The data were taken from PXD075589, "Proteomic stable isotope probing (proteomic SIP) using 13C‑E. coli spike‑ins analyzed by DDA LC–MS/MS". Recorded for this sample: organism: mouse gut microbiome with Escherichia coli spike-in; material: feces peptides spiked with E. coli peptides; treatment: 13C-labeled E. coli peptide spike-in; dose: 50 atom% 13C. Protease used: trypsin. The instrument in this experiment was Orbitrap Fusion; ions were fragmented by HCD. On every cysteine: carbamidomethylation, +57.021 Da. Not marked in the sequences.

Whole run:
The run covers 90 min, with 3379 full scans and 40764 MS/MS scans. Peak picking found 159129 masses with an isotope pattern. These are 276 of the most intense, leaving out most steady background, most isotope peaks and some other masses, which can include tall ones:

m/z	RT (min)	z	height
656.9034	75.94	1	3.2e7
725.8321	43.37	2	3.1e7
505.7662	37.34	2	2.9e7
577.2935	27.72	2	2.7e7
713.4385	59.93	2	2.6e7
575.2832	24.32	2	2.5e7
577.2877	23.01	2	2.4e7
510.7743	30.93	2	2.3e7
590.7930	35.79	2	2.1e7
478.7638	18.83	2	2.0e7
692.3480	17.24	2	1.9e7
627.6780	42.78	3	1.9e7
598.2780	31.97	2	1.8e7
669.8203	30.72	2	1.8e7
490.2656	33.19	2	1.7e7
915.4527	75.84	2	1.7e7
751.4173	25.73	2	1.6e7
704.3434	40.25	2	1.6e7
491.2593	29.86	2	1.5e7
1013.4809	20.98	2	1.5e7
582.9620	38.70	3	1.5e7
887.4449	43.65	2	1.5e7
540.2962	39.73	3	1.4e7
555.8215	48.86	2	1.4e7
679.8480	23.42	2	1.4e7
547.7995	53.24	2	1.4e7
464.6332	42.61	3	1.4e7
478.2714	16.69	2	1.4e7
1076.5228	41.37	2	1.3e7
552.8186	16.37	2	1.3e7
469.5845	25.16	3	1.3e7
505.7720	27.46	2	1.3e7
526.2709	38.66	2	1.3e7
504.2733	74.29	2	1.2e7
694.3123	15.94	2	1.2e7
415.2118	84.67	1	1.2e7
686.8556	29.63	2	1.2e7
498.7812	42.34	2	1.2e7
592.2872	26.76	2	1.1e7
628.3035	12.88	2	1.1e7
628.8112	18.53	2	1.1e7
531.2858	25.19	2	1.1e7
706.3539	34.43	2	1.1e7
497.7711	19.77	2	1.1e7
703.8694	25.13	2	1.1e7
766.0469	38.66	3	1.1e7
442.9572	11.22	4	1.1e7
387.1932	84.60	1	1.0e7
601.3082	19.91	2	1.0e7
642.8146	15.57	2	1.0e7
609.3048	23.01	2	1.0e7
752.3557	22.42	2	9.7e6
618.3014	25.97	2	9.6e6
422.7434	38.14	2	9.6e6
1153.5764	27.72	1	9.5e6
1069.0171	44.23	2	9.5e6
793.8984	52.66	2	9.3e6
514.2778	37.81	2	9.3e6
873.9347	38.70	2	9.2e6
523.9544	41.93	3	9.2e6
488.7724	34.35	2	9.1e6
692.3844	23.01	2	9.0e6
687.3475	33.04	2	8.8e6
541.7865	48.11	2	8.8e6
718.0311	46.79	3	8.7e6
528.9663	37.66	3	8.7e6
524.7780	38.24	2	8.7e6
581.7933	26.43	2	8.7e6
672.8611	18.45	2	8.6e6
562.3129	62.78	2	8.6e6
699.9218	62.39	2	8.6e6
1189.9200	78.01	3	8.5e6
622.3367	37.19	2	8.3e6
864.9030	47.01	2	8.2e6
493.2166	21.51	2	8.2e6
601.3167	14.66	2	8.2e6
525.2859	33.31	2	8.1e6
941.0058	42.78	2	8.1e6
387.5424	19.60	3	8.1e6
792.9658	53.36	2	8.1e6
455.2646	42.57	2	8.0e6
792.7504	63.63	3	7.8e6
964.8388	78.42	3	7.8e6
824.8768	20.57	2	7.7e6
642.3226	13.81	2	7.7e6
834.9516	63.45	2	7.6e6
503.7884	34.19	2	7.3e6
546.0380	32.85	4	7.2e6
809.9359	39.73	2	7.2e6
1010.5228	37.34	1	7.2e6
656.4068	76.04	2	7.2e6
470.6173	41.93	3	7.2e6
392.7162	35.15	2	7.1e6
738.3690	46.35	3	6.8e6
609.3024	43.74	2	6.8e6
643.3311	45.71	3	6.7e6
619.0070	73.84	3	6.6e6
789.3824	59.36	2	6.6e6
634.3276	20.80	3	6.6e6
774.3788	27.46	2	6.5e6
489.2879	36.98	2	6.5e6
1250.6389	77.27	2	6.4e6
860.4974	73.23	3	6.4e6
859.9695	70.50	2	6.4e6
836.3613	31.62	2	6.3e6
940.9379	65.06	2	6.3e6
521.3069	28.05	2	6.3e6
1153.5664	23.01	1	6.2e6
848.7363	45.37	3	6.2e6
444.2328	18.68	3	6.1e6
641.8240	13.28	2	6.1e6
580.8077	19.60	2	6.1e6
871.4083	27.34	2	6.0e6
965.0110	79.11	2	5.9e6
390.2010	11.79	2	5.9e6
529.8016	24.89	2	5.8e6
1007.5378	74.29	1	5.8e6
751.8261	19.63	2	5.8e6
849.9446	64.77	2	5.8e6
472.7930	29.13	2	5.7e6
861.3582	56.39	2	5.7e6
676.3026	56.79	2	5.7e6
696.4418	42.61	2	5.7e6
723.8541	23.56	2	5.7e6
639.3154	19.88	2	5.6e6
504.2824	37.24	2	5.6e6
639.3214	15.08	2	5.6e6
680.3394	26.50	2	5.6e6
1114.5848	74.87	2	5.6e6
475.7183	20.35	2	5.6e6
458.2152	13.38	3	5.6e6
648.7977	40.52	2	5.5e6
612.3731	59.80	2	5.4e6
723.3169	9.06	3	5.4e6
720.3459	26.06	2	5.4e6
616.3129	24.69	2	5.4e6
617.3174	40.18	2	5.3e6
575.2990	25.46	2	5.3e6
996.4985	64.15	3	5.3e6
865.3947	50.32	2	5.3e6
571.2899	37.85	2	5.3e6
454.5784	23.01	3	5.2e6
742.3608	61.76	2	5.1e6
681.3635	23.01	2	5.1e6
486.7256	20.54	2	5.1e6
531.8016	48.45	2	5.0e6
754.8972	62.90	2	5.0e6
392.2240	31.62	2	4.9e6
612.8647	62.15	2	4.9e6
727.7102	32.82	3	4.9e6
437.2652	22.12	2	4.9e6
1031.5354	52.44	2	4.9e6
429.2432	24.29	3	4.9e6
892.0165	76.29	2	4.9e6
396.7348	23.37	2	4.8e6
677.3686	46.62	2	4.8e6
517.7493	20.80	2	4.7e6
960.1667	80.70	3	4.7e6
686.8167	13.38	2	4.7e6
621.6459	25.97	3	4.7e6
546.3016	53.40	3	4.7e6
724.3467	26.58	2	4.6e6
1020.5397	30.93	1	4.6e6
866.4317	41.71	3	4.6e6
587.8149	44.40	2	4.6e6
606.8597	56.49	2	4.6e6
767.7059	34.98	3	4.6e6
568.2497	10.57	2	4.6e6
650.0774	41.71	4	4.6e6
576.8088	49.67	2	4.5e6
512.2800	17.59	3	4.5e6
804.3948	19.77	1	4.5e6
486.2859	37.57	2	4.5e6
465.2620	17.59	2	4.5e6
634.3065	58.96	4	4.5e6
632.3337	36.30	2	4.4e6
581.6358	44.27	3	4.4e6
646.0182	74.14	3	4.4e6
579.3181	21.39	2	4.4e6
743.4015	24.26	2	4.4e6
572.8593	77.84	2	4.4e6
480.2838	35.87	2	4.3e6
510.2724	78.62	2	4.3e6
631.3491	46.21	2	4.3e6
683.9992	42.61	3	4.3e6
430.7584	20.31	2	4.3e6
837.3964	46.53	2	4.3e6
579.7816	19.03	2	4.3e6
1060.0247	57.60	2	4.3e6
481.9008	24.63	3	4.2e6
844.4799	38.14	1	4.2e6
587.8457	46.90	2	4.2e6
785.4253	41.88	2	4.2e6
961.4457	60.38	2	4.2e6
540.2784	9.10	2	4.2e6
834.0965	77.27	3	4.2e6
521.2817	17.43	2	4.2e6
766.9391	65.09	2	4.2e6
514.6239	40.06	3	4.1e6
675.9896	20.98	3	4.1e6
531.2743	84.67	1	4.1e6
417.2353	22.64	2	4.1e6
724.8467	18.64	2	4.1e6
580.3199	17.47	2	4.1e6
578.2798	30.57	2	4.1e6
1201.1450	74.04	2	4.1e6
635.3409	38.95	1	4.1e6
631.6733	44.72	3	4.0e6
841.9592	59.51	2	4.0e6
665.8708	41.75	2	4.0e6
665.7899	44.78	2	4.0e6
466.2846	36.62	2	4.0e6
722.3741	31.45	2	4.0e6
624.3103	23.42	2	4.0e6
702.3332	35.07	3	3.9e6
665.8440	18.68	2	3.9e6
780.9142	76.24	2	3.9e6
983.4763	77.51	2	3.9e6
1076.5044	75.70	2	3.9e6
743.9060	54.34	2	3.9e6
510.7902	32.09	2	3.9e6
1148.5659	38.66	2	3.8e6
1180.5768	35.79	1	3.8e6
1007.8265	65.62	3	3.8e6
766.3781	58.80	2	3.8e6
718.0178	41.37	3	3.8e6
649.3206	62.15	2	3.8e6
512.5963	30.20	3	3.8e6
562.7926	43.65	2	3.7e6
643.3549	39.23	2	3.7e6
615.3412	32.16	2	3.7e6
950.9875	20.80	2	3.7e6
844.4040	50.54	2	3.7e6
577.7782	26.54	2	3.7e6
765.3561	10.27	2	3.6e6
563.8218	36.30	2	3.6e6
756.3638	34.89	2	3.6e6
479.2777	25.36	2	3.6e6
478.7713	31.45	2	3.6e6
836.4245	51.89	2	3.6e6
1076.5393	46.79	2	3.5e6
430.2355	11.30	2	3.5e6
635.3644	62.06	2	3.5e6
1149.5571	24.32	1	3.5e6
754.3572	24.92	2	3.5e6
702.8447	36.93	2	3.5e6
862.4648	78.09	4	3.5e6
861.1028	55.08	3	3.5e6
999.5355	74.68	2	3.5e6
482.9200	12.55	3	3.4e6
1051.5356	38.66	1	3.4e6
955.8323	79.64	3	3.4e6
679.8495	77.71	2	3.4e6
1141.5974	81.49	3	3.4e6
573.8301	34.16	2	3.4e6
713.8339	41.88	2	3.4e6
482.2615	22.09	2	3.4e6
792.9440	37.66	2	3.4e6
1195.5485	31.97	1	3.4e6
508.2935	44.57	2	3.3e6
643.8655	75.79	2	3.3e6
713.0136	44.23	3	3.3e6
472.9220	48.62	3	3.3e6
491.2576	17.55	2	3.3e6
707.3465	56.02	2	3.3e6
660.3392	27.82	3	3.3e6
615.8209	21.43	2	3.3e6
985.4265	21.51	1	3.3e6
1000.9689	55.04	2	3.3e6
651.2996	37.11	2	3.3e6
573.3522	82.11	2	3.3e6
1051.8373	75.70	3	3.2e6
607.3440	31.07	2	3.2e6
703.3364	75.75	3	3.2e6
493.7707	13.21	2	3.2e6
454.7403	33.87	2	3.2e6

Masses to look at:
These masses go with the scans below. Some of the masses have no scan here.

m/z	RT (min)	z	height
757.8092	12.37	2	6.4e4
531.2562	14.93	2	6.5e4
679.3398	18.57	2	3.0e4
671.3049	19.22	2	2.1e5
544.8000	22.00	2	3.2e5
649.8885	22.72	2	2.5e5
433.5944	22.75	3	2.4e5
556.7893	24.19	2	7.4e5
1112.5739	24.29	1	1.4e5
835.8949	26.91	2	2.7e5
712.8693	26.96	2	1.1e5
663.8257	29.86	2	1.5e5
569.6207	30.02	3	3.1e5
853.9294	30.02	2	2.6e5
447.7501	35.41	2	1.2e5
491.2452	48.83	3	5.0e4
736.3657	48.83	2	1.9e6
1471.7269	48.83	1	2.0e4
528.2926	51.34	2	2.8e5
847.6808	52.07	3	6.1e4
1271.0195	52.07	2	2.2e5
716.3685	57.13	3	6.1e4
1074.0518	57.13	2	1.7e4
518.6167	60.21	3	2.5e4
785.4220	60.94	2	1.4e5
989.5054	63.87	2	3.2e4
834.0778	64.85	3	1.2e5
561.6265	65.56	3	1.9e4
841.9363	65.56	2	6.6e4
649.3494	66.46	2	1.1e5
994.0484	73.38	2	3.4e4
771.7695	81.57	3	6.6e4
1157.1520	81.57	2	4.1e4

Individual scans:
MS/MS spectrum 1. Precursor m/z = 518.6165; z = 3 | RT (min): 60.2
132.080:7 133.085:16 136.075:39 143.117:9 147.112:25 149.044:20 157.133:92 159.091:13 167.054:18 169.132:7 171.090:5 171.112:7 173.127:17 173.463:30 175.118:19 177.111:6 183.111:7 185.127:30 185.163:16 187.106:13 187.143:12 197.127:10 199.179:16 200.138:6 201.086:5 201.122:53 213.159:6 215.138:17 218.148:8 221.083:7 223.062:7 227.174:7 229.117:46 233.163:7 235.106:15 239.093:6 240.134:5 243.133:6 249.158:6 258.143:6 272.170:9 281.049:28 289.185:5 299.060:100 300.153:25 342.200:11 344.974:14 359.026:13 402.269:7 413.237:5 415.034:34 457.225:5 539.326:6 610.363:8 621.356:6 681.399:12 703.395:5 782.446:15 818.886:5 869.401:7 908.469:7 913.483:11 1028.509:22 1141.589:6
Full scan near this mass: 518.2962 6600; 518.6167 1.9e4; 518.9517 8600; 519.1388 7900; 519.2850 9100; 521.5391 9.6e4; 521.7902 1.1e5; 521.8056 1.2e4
Annotation: 147.112 -> y1, 218.148 -> y2, 289.185 -> y3, 402.269 -> y4, 539.326 -> y5, 610.363 -> y6, 681.399 -> y7, 782.446 -> y8, 913.483 -> y9, 1028.509 -> y10, 1141.589 -> y11, 185.127 -> b2, 300.153 -> b3, 413.237 -> b4, 200.138 -> y2-H2O, 201.122 -> y2-NH3, 157.133 -> a2, 342.200 -> IDL internal, 457.225 -> DLID internal
Proposed peptide: AIDLIDMTAAHLAAK
Certainty: very high

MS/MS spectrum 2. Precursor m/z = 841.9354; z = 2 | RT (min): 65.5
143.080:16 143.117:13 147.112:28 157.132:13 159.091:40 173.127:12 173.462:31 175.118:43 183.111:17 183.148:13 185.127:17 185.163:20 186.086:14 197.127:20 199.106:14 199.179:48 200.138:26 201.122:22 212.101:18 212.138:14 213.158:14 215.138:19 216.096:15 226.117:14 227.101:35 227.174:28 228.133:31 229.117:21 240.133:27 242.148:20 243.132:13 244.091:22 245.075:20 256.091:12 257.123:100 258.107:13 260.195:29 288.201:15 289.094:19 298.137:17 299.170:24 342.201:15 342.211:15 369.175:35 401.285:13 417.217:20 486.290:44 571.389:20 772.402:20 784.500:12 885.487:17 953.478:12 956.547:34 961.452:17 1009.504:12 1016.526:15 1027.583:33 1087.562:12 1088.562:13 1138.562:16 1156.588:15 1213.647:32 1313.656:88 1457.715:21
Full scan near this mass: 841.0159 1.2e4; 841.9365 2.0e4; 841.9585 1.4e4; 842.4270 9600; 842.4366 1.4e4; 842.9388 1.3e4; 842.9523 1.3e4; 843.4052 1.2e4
Annotation: 175.118 -> y1, 417.217 -> y4, 772.402 -> y7, 885.487 -> y8, 1016.526 -> y9, 1087.562 -> y10, 1313.656 -> y12, 143.080 -> b2, 257.123 -> b3, 298.137 -> PEA internal, 299.170 -> ANL internal, 1088.562 -> y10 M+1
Proposed peptide: AANLPEAMIQNIANGR
Certainty: very high

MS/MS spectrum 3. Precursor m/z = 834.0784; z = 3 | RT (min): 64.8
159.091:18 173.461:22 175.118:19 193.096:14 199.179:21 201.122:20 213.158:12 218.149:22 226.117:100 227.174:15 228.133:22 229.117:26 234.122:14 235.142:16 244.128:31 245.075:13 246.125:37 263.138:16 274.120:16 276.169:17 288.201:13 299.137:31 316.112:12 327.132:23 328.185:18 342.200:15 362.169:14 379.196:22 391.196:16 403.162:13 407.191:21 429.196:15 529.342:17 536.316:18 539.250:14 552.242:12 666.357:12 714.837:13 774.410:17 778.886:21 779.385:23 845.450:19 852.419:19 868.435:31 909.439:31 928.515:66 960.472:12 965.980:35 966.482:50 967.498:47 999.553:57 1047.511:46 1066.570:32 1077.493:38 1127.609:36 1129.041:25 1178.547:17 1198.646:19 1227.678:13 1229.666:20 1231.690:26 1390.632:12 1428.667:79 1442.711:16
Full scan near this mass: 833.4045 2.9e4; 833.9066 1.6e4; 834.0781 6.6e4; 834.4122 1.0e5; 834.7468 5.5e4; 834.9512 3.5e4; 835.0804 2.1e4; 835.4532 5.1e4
Annotation: 218.149 -> y2, 774.410 -> y6, 845.450 -> y7, 960.472 -> y8, 1428.667 -> y12, 714.837 -> y12^2+, 778.886 -> y13^2+, 852.419 -> y14^2+, 909.439 -> y15^2+, 965.980 -> y16^2+, 1047.511 -> y17^2+, 1129.041 -> y18^2+, 244.128 -> b3, 407.191 -> b4, 201.122 -> y2-NH3, 379.196 -> y6-NH3^2+, 226.117 -> b3-H2O, 552.242 -> b5-H2O, 391.196 -> YLN internal, 159.091 -> Imm-W, 779.385 -> y13^2+ M+1, 966.482 -> y16^2+ M+1
Proposed peptide: GSVYYLNFKPEQNDAWQELAK
Certainty: very high

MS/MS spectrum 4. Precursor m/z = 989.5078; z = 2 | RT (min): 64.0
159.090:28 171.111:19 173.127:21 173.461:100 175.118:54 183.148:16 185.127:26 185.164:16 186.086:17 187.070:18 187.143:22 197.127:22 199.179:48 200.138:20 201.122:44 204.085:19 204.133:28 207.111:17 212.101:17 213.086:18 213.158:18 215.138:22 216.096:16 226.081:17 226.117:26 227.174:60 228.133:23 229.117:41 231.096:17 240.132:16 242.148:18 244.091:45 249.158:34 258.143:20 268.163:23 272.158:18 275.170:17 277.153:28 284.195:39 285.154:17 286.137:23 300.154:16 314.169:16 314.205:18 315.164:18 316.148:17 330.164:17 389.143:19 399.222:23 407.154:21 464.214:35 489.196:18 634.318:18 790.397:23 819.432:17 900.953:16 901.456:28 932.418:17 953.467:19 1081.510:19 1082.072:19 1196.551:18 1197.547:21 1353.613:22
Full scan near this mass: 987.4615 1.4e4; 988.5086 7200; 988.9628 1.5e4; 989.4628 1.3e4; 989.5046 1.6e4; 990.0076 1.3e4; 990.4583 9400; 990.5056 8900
Annotation: 204.133 -> y2, 464.214 -> y4, 634.318 -> y6, 1353.613 -> y13, 227.174 -> b2, 284.195 -> b3, 315.164 -> y3-H2O, 316.148 -> y3-NH3, 199.179 -> a2
Proposed peptide: IIGIDLGTTNSCVAVMEGK
Certainty: high

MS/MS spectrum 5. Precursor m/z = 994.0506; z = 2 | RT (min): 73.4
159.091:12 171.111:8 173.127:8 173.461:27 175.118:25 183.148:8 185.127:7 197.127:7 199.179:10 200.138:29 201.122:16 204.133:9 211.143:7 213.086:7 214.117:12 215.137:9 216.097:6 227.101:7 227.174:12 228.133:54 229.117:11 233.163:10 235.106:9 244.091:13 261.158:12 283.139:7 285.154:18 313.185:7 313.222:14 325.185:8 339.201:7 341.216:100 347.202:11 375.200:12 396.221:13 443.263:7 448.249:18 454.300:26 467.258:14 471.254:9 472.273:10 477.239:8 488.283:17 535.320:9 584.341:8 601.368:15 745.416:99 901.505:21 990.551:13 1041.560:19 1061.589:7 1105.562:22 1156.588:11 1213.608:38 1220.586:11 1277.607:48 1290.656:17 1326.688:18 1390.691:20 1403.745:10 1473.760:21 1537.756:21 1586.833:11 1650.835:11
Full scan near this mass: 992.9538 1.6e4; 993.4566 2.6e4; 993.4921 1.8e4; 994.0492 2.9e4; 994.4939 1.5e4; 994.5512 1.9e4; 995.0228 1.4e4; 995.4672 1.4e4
Annotation: 204.133 -> y2, 535.320 -> y5, 990.551 -> y10, 1290.656 -> y14, 1403.745 -> y15, 214.117 -> b3, 285.154 -> b4, 471.254 -> b6, 584.341 -> b7, 1586.833 -> y17-NH3
Proposed peptide: AAAAVSIIGGADGPTSIFLAGK
Certainty: high

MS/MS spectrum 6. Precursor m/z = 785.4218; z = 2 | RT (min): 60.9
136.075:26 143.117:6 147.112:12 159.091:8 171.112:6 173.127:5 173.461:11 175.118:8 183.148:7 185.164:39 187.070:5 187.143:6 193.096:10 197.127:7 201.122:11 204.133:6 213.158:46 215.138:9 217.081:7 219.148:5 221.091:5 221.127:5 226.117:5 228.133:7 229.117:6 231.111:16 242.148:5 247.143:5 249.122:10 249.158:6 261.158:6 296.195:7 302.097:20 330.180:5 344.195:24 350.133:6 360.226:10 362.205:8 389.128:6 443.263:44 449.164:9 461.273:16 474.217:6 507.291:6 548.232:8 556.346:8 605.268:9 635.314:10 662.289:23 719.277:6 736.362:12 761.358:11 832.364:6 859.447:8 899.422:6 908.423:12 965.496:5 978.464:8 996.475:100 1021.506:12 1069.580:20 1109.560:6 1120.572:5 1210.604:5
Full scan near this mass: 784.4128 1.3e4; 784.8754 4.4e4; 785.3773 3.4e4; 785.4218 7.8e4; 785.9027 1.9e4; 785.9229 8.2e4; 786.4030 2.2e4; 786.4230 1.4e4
Annotation: 147.112 -> y1, 635.314 -> y6, 736.362 -> y7, 899.422 -> y8, 996.475 -> y9, 1109.560 -> y10, 1210.604 -> y11, 213.158 -> b2, 360.226 -> b3, 461.273 -> b4, 978.464 -> y9-H2O, 443.263 -> b4-H2O, 556.346 -> b5-H2O, 185.164 -> a2, 187.143 -> TI-CO internal, 197.127 -> TI-H2O internal, 215.138 -> TI internal, 221.127 -> FT-CO internal, 231.111 -> FT-H2O internal, 249.122 -> FT internal, 261.158 -> IF internal, 344.195 -> IFT-H2O internal, 362.205 -> IFT internal, 136.075 -> Imm-Y
Proposed peptide: VIFTIPYTGCGTIK
Certainty: very high

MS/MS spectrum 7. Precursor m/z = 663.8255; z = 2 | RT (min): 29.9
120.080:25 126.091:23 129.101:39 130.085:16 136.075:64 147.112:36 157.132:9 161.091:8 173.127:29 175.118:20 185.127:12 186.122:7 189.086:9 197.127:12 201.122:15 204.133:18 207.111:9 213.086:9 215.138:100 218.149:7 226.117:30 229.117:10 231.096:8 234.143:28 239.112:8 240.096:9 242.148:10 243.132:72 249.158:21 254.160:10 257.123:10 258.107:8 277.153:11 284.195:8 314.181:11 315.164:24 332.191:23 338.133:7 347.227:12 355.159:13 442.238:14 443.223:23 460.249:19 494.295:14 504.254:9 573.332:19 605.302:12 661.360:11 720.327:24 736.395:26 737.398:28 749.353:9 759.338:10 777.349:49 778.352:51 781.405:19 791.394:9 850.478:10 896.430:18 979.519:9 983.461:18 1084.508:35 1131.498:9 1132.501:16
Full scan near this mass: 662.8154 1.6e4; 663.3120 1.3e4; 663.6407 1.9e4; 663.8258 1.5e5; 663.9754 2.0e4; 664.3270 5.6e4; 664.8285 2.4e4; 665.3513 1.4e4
Annotation: 147.112 -> y1, 234.143 -> y2, 347.227 -> y3, 494.295 -> y4, 781.405 -> y7, 896.430 -> y8, 983.461 -> y9, 1084.508 -> y10, 243.132 -> b2, 129.101 -> y1-H2O, 130.085 -> y1-NH3, 215.138 -> a2, 120.080 -> Imm-F
Proposed peptide: LETSDGTEFISK
Certainty: very high

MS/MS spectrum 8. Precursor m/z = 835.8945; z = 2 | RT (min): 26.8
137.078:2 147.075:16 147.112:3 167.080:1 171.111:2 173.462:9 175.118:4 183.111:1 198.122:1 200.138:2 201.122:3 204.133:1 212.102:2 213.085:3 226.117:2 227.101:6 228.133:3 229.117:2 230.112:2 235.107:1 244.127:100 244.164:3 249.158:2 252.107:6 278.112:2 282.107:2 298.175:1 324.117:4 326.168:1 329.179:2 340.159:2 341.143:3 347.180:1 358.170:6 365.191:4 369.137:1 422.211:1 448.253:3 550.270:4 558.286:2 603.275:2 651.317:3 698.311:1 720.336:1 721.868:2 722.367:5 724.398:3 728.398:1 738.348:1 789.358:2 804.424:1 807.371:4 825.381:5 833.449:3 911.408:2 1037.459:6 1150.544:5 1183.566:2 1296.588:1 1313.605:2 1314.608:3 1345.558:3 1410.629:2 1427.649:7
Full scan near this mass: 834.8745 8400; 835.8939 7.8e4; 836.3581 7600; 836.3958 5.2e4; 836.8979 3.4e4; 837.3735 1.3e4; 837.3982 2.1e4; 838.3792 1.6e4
Annotation: 147.075 -> y1, 244.127 -> y2, 358.170 -> y3, 252.107 -> b2, 365.191 -> b3, 422.211 -> b4, 550.270 -> b5, 651.317 -> b6, 738.348 -> b7, 825.381 -> b8, 1037.459 -> b10, 1150.544 -> b11, 1313.605 -> b12, 1427.649 -> b13, 226.117 -> y2-H2O, 227.101 -> y2-NH3, 340.159 -> y3-H2O, 341.143 -> y3-NH3, 347.180 -> b3-H2O, 720.336 -> b7-H2O, 807.371 -> b8-H2O, 1296.588 -> b12-NH3, 1410.629 -> b13-NH3, 171.111 -> IG internal, 200.138 -> NI-CO internal, 201.122 -> DI-CO internal, 212.102 -> NP internal, 213.085 -> PD internal, 228.133 -> NI internal, 229.117 -> DI internal, 230.112 -> QT internal, 278.112 -> YN internal, 326.168 -> PDI internal, 603.275 -> PDIYN internal, 1314.608 -> b12 M+1
Proposed peptide: HNIGQTSSPDIYNPQ
Certainty: very high

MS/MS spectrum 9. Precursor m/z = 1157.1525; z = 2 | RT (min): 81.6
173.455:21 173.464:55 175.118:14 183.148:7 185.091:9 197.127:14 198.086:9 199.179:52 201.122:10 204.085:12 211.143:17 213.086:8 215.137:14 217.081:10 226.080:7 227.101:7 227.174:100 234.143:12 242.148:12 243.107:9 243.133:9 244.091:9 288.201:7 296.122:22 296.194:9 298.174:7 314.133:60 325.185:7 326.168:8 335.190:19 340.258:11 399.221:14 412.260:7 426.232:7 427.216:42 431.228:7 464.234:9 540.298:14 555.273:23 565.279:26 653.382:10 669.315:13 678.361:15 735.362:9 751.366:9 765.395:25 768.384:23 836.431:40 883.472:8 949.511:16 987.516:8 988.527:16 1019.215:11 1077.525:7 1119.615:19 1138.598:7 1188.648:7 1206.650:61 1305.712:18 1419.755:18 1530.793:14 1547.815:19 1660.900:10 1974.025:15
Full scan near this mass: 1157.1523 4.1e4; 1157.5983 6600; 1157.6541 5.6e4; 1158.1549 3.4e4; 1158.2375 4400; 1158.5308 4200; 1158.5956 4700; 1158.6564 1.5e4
Annotation: 234.143 -> y2, 335.190 -> y3, 464.234 -> y4, 565.279 -> y5, 678.361 -> y6, 765.395 -> y7, 836.431 -> y8, 949.511 -> y9, 1119.615 -> y11, 1206.650 -> y12, 1305.712 -> y13, 1419.755 -> y14, 1547.815 -> y15, 1660.900 -> y16, 1974.025 -> y19, 987.516 -> y19^2+, 227.174 -> b2, 340.258 -> b3, 653.382 -> b6, 1188.648 -> y12-H2O, 1530.793 -> y15-NH3, 199.179 -> a2, 183.148 -> IP-CO internal, 185.091 -> PS internal, 197.127 -> LT-H2O internal, 201.122 -> SL internal, 211.143 -> IP internal, 215.137 -> LT internal, 217.081 -> SE internal, 242.148 -> IQ internal, 243.107 -> QN internal, 243.133 -> EI internal, 296.122 -> PSE-H2O internal, 298.174 -> IPS internal, 314.133 -> PSE internal, 427.216 -> IPSE internal, 555.273 -> PSEIQ internal, 669.315 -> PSEIQN internal
Proposed peptide: LIIPSEIQNVSGLIASLTETSK
Certainty: very high

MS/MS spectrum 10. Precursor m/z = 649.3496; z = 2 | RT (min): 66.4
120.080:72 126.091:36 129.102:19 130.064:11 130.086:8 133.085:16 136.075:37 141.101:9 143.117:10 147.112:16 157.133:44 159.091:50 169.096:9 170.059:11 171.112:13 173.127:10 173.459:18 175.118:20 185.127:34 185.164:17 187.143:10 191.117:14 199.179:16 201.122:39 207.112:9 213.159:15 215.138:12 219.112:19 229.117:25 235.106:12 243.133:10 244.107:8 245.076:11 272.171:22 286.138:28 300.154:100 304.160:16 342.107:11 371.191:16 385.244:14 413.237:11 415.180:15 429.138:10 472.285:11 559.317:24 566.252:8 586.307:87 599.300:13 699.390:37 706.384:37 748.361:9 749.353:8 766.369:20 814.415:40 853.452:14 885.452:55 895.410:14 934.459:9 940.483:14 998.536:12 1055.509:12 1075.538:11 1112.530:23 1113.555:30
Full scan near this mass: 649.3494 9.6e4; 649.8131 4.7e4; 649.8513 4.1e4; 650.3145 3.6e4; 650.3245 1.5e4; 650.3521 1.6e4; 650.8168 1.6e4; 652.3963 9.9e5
Annotation: 175.118 -> y1, 586.307 -> y5, 699.390 -> y6, 814.415 -> y7, 885.452 -> y8, 998.536 -> y9, 1113.555 -> y10, 185.127 -> b2, 300.154 -> b3, 413.237 -> b4, 599.300 -> b6, 157.133 -> a2, 385.244 -> a4, 415.180 -> DIAD internal, 159.091 -> Imm-W
Proposed peptide: ALDIADIPWAGR
Certainty: very high

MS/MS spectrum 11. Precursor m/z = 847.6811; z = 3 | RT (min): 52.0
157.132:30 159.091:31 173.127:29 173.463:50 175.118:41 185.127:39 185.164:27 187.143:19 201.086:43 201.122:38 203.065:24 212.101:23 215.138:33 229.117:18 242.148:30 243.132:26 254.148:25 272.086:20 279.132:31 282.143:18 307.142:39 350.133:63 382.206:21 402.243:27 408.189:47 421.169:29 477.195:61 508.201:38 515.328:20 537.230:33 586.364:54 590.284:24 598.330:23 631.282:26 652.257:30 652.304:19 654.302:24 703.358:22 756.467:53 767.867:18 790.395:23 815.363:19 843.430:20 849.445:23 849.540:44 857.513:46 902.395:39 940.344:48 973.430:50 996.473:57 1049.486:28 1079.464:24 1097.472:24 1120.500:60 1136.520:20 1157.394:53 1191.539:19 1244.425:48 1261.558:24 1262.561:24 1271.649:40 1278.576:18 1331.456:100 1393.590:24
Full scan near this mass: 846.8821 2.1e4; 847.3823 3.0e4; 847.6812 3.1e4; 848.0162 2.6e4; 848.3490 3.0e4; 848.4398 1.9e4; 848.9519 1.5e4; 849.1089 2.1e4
Annotation: 307.142 -> y2, 408.189 -> y3, 537.230 -> y4, 652.257 -> y5, 940.344 -> y7, 1157.394 -> y9, 1244.425 -> y10, 1331.456 -> y11, 203.065 -> b2, 350.133 -> b3, 421.169 -> b4, 508.201 -> b5, 1097.472 -> b10, 1079.464 -> b10-H2O, 477.195 -> PTYD internal, 703.358 -> PTYDLI internal
Proposed peptide: SDFASPTYDLISSGCCQDETCK
Certainty: very high

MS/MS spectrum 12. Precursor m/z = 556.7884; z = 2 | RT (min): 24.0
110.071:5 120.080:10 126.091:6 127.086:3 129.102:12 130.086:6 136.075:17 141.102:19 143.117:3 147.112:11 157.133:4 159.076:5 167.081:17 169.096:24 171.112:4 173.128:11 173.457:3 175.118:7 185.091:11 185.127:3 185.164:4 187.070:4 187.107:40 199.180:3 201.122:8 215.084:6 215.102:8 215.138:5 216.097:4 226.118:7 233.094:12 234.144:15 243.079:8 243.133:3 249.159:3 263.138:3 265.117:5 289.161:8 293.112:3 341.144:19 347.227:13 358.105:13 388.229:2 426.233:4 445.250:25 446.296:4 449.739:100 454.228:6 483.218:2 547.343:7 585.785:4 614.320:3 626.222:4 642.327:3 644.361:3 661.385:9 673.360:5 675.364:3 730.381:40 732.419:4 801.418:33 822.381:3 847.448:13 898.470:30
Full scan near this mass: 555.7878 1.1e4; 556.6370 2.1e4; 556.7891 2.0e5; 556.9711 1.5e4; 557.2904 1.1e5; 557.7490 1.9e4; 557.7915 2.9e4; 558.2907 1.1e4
Annotation: 175.118 -> y1, 289.161 -> y3, 388.229 -> y4, 445.250 -> y5, 673.360 -> y7, 730.381 -> y8, 801.418 -> y9, 898.470 -> y10, 449.739 -> y10^2+, 215.102 -> b2, 187.107 -> a2, 141.102 -> PA-CO internal, 143.117 -> IG-CO internal, 169.096 -> PA internal, 171.112 -> IG internal, 226.118 -> PAG internal, 341.144 -> PAGD internal, 454.228 -> PAGDI internal
Proposed peptide: DVPAGDIGVGGR
Certainty: very high

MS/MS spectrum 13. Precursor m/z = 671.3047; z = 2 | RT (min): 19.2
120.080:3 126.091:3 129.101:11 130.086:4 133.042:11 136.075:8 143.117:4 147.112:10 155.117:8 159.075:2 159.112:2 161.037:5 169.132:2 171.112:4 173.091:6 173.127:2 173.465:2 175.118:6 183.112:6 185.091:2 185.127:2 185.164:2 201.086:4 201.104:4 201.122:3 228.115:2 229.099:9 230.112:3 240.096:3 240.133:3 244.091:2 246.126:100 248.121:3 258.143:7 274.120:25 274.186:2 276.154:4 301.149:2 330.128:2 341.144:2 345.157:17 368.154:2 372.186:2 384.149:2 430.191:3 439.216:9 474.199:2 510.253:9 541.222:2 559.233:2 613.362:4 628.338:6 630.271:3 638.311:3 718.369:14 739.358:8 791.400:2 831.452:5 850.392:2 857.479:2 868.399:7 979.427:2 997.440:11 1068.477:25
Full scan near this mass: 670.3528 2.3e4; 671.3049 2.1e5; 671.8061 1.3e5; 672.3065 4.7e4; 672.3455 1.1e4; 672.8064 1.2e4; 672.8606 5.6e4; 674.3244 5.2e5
Annotation: 147.112 -> y1, 276.154 -> y2, 439.216 -> y3, 510.253 -> y4, 638.311 -> y5, 739.358 -> y6, 868.399 -> y7, 997.440 -> y8, 1068.477 -> y9, 274.120 -> b2, 345.157 -> b3, 474.199 -> b4, 129.101 -> y1-H2O, 130.086 -> y1-NH3, 258.143 -> y2-H2O, 850.392 -> y7-H2O, 979.427 -> y8-H2O, 133.042 -> a1, 246.126 -> a2, 173.091 -> AE-CO internal, 185.127 -> LA internal, 201.086 -> AE internal, 230.112 -> TQ internal, 301.149 -> TQA internal, 330.128 -> AEE internal, 430.191 -> ETQA internal, 136.075 -> Imm-Y
Proposed peptide: CLAEETQAYEK
Certainty: very high

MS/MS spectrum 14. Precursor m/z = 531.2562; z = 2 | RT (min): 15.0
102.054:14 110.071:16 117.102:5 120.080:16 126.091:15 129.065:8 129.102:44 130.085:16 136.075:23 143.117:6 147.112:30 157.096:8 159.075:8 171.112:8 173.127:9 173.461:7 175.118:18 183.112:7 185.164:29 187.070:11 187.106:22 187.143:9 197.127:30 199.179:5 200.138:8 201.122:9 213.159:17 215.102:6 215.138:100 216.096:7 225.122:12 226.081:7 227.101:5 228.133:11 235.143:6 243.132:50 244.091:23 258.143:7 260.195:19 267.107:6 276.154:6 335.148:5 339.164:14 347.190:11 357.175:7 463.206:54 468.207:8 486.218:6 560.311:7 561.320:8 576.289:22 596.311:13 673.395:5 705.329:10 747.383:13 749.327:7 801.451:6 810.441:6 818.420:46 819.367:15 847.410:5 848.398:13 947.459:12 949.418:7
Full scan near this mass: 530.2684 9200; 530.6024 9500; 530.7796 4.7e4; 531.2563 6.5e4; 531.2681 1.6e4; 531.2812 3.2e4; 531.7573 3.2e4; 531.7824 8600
Annotation: 175.118 -> y1, 335.148 -> y2, 463.206 -> y4, 576.289 -> y5, 705.329 -> y6, 819.367 -> y7, 243.132 -> b2, 357.175 -> b3, 486.218 -> b4, 225.122 -> b2-H2O, 339.164 -> b3-H2O, 468.207 -> b4-H2O, 102.054 -> a1, 215.138 -> a2
Proposed peptide: EINEIGACR
Certainty: very high

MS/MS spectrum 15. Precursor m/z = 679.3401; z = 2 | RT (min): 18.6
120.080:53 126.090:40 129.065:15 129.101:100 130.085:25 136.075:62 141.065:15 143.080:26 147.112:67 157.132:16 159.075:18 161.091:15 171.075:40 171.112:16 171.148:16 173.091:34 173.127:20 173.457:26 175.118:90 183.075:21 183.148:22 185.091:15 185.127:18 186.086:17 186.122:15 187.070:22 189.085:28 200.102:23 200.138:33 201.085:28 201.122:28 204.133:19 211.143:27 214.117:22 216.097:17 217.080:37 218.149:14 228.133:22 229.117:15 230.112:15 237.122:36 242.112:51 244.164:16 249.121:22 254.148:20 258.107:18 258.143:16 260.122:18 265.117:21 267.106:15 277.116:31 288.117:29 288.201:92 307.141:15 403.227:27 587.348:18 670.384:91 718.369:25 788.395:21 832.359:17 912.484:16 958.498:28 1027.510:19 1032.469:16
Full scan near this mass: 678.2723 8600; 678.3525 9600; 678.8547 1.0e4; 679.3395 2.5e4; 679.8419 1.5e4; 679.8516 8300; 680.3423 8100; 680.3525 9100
Annotation: 175.118 -> y1, 288.201 -> y2, 403.227 -> y3, 670.384 -> y6, 912.484 -> y8, 1027.510 -> y9, 189.085 -> b2, 260.122 -> b3, 171.075 -> b2-H2O, 242.112 -> b3-H2O, 161.091 -> a2, 258.107 -> AAD internal
Proposed peptide: STAADNQPAVDIR
Certainty: very high

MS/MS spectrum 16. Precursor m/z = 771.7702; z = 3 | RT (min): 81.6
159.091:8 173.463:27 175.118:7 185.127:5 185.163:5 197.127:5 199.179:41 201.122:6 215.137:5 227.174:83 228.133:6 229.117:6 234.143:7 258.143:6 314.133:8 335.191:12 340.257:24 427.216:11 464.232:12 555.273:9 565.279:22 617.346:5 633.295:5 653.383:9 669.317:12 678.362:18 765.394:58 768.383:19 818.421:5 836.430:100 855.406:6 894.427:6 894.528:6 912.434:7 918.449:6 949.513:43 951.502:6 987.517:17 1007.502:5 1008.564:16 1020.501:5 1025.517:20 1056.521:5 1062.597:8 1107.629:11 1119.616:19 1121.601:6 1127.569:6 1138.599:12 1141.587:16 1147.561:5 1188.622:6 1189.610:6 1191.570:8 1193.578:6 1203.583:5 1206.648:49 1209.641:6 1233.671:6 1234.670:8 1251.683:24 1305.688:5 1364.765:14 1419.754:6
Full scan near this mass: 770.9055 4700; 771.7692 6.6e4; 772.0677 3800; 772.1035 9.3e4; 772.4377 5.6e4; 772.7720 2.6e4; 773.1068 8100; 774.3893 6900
Same neutral mass as scan 9, in a different charge state and at about the same time. Recurring here: scan 9's y6, y7, y8, y9, y11, y12, y14 and y19^2+.
Annotation: 234.143 -> y2, 335.191 -> y3, 464.232 -> y4, 565.279 -> y5, 678.362 -> y6, 765.394 -> y7, 836.430 -> y8, 949.513 -> y9, 1062.597 -> y10, 1119.616 -> y11, 1206.648 -> y12, 1419.754 -> y14, 987.517 -> y19^2+, 227.174 -> b2, 340.257 -> b3, 653.383 -> b6, 894.528 -> b8, 1008.564 -> b9, 1107.629 -> b10, 1251.683 -> b12, 1364.765 -> b13, 818.421 -> y8-H2O, 1233.671 -> b12-H2O, 1234.670 -> b12-NH3, 199.179 -> a2, 185.127 -> IA internal, 197.127 -> LT-H2O internal, 201.122 -> SL internal, 215.137 -> LT internal, 258.143 -> SGL internal, 314.133 -> PSE internal, 427.216 -> IPSE internal, 555.273 -> PSEIQ internal, 669.317 -> PSEIQN internal
Proposed peptide: LIIPSEIQNVSGLIASLTETSK
Certainty: very high

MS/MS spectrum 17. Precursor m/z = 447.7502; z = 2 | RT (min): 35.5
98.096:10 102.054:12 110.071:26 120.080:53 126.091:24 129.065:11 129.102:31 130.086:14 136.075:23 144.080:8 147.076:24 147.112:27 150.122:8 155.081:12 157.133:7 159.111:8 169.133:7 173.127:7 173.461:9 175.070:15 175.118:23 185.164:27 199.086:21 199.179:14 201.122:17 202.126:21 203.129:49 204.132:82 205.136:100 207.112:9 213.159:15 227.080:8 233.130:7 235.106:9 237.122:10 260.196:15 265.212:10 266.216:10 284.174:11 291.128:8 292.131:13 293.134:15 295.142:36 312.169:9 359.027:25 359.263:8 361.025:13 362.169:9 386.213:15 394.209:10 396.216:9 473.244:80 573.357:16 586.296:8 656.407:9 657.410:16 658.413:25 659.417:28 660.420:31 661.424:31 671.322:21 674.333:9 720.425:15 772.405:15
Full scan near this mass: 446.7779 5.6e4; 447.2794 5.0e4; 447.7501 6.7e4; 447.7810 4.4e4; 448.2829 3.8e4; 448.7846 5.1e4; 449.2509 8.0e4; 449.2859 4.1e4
Annotation: 147.112 -> y1, 260.196 -> y2, 359.263 -> y3, 573.357 -> y5, 720.425 -> y6, 175.070 -> b2, 129.102 -> y1-H2O, 130.086 -> y1-NH3, 147.076 -> a2, 120.080 -> Imm-F
Proposed peptide: SSFDVVLK
Certainty: high

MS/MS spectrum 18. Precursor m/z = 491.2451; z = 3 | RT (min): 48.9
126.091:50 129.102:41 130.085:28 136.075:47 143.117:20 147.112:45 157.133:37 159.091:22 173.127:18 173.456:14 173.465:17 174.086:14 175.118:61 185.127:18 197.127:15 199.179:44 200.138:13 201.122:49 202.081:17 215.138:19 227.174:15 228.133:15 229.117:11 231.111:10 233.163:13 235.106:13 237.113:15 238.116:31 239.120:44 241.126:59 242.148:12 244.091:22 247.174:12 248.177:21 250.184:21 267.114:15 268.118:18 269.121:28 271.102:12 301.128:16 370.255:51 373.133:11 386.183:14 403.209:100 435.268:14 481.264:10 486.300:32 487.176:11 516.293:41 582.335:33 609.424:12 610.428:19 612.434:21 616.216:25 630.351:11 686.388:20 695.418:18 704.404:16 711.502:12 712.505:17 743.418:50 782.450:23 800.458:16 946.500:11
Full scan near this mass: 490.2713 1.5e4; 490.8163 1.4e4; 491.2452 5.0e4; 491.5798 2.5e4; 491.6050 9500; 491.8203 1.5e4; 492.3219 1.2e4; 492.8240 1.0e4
Annotation: 175.118 -> y1, 403.209 -> y3, 516.293 -> y4, 743.418 -> y7, 244.091 -> b2, 487.176 -> b4, 616.216 -> b5, 386.183 -> y3-NH3, 228.133 -> IGG internal, 373.133 -> EDQ internal
Proposed peptide: NEDQEIGGIIPMR
Certainty: very high

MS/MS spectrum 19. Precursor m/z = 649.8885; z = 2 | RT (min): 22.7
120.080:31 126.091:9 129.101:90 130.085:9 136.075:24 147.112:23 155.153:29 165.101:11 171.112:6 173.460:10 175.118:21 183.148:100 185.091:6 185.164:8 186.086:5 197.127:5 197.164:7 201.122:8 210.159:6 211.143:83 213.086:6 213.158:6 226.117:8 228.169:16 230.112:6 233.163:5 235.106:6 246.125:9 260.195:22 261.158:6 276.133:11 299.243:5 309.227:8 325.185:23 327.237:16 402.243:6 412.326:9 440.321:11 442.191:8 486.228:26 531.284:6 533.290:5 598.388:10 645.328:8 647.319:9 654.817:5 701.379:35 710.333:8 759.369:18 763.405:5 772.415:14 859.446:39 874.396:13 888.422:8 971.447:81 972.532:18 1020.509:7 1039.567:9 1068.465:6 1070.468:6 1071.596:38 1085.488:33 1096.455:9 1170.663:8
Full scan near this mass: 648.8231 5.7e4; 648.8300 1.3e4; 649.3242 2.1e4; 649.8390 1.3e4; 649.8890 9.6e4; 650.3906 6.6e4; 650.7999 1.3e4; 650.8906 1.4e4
Annotation: 147.112 -> y1, 260.195 -> y2, 533.290 -> y5, 701.379 -> y7, 772.415 -> y8, 859.446 -> y9, 972.532 -> y10, 1071.596 -> y11, 1170.663 -> y12, 228.169 -> b2, 327.237 -> b3, 440.321 -> b4, 598.388 -> b6, 1039.567 -> b11, 129.101 -> y1-H2O, 130.085 -> y1-NH3, 210.159 -> b2-H2O, 211.143 -> b2-NH3, 309.227 -> b3-H2O, 299.243 -> a3, 412.326 -> a4, 230.112 -> ATG internal, 442.191 -> PATGD internal
Proposed peptide: KVVISAPATGDIK
Certainty: very high

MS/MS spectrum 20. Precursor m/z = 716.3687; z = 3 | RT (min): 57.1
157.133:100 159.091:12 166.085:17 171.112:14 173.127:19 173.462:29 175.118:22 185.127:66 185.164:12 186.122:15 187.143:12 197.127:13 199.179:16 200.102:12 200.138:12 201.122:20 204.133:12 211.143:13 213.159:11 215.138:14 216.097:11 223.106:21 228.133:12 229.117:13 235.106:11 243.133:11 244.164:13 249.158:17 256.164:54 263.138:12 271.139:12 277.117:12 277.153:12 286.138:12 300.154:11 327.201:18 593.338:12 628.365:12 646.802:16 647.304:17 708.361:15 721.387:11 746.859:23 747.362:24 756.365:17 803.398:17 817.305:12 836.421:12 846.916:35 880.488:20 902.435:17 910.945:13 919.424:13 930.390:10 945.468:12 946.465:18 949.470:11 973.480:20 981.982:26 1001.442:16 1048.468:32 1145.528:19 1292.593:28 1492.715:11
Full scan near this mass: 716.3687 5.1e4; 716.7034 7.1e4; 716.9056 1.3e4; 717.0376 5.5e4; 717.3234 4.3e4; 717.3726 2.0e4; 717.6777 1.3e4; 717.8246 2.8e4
Annotation: 175.118 -> y1, 593.338 -> y5, 708.361 -> y6, 836.421 -> y7, 973.480 -> y8, 1145.528 -> y10, 1292.593 -> y11, 646.802 -> y11^2+, 1492.715 -> y13, 746.859 -> y13^2+, 803.398 -> y14^2+, 846.916 -> y15^2+, 910.945 -> y16^2+, 946.465 -> y17^2+, 981.982 -> y18^2+, 185.127 -> b2, 256.164 -> b3, 327.201 -> b4, 902.435 -> y16-NH3^2+, 157.133 -> a2, 173.127 -> SL-CO internal, 200.102 -> AQ internal, 201.122 -> SL internal, 216.097 -> QS internal, 229.117 -> DI internal, 235.106 -> YA internal, 249.158 -> IY-CO internal, 271.139 -> AAQ internal, 277.153 -> IY internal, 647.304 -> y11^2+ M+1, 747.362 -> y13^2+ M+1
Proposed peptide: AIAAQSLSIFGDHQDIYAAR
Certainty: very high

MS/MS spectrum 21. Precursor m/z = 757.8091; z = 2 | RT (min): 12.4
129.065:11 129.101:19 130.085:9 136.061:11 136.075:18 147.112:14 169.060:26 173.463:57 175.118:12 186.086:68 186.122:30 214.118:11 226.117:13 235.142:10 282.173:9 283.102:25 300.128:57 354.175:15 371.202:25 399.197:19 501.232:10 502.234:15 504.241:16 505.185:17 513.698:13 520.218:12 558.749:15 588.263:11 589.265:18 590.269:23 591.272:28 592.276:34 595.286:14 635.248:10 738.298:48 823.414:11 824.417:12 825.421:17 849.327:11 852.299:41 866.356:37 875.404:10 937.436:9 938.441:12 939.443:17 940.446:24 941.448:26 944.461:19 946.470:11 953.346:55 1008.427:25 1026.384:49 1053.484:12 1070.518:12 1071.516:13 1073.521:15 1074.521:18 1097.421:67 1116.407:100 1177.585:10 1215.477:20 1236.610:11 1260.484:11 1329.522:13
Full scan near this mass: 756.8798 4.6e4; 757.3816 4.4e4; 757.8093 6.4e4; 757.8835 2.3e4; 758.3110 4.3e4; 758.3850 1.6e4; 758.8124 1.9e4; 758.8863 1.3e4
Annotation: 147.112 -> y1, 520.218 -> y4, 635.248 -> y5, 852.299 -> y7, 953.346 -> y8, 1116.407 -> y9, 1215.477 -> y10, 1329.522 -> y11, 186.086 -> b2, 300.128 -> b3, 399.197 -> b4, 129.101 -> y1-H2O, 130.085 -> y1-NH3, 169.060 -> b2-NH3, 283.102 -> b3-NH3, 371.202 -> a4, 136.075 -> Imm-Y
Proposed peptide: GQNVYTGCDDEEK
Certainty: very high

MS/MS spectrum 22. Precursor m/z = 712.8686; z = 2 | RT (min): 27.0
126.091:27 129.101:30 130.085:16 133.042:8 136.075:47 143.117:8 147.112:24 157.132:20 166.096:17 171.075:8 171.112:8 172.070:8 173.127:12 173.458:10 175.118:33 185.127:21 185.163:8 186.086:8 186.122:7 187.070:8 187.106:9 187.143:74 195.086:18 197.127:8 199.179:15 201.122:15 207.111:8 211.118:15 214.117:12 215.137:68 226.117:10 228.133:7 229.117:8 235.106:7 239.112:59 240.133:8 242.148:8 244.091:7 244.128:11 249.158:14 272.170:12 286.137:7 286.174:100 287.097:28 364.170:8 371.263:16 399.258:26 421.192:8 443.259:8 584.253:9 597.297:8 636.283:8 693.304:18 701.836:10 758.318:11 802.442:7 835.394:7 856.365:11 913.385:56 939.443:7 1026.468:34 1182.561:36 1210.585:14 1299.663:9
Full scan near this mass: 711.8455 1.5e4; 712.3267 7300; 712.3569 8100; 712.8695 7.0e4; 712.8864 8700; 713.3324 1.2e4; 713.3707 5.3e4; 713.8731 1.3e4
Annotation: nothing assigned
Proposed peptide: unidentified

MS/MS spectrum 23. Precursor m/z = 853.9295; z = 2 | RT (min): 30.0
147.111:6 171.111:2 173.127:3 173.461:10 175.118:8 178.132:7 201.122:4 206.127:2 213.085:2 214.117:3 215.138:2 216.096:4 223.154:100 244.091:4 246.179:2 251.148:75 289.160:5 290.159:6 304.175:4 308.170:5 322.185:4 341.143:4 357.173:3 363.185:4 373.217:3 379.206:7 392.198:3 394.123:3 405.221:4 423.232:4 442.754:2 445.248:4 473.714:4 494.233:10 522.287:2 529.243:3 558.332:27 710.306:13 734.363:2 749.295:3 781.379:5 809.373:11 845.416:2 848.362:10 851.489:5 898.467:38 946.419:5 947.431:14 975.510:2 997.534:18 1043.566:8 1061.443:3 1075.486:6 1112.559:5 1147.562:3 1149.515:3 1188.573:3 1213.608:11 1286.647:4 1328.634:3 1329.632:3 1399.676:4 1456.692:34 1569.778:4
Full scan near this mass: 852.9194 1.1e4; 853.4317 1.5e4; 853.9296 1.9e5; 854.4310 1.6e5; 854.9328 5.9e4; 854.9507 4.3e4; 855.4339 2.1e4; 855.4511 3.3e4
Against scan 12, this peptide measures about 594.28 Da heavier. Shared peaks include that scan's y1, y3, y5 and y10. Moved by the same mass: scan 12's b2 to 809.373 (b8 here).
Annotation: 175.118 -> y1, 289.160 -> y3, 445.248 -> y5, 558.332 -> y6, 898.467 -> y10, 997.534 -> y11, 1112.559 -> y12, 1213.608 -> y13, 1328.634 -> y14, 1399.676 -> y15, 1456.692 -> y16, 1569.778 -> y17, 251.148 -> b2, 308.170 -> b3, 379.206 -> b4, 494.233 -> b5, 710.306 -> b7, 809.373 -> b8, 1149.515 -> b12, 290.159 -> b3-H2O, 223.154 -> a2, 781.379 -> a8, 171.111 -> LG internal, 214.117 -> GVG internal, 244.091 -> GAD internal, 341.143 -> PAGD internal, 357.173 -> LGAD internal, 1329.632 -> y14 M+1
Proposed peptide: HLGADTDVPAGDIGVGGR
Certainty: very high

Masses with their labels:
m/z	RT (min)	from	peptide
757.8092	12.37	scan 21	GQNVYTGCDDEEK
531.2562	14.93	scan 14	EINEIGACR
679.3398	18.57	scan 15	STAADNQPAVDIR
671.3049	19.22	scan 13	CLAEETQAYEK
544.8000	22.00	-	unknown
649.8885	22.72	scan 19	KVVISAPATGDIK
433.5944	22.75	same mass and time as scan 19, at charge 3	KVVISAPATGDIK
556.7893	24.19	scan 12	DVPAGDIGVGGR
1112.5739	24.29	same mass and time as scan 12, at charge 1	DVPAGDIGVGGR
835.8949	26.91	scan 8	HNIGQTSSPDIYNPQ
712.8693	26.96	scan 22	unknown
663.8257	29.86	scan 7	LETSDGTEFISK
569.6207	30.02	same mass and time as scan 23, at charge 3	HLGADTDVPAGDIGVGGR
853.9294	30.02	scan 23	HLGADTDVPAGDIGVGGR
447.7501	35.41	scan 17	SSFDVVLK
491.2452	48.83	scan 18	NEDQEIGGIIPMR
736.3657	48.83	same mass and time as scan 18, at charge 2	NEDQEIGGIIPMR
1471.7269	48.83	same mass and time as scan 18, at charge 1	NEDQEIGGIIPMR
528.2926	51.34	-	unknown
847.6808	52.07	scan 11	SDFASPTYDLISSGCCQDETCK
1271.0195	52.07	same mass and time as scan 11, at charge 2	SDFASPTYDLISSGCCQDETCK
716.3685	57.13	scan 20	AIAAQSLSIFGDHQDIYAAR
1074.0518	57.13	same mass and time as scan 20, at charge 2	AIAAQSLSIFGDHQDIYAAR
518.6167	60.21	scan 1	AIDLIDMTAAHLAAK
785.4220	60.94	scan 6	VIFTIPYTGCGTIK
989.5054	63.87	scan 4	IIGIDLGTTNSCVAVMEGK
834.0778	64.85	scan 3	GSVYYLNFKPEQNDAWQELAK
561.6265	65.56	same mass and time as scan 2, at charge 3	AANLPEAMIQNIANGR
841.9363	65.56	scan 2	AANLPEAMIQNIANGR
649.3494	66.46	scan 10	ALDIADIPWAGR
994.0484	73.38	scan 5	AAAAVSIIGGADGPTSIFLAGK
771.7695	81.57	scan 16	LIIPSEIQNVSGLIASLTETSK
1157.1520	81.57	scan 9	LIIPSEIQNVSGLIASLTETSK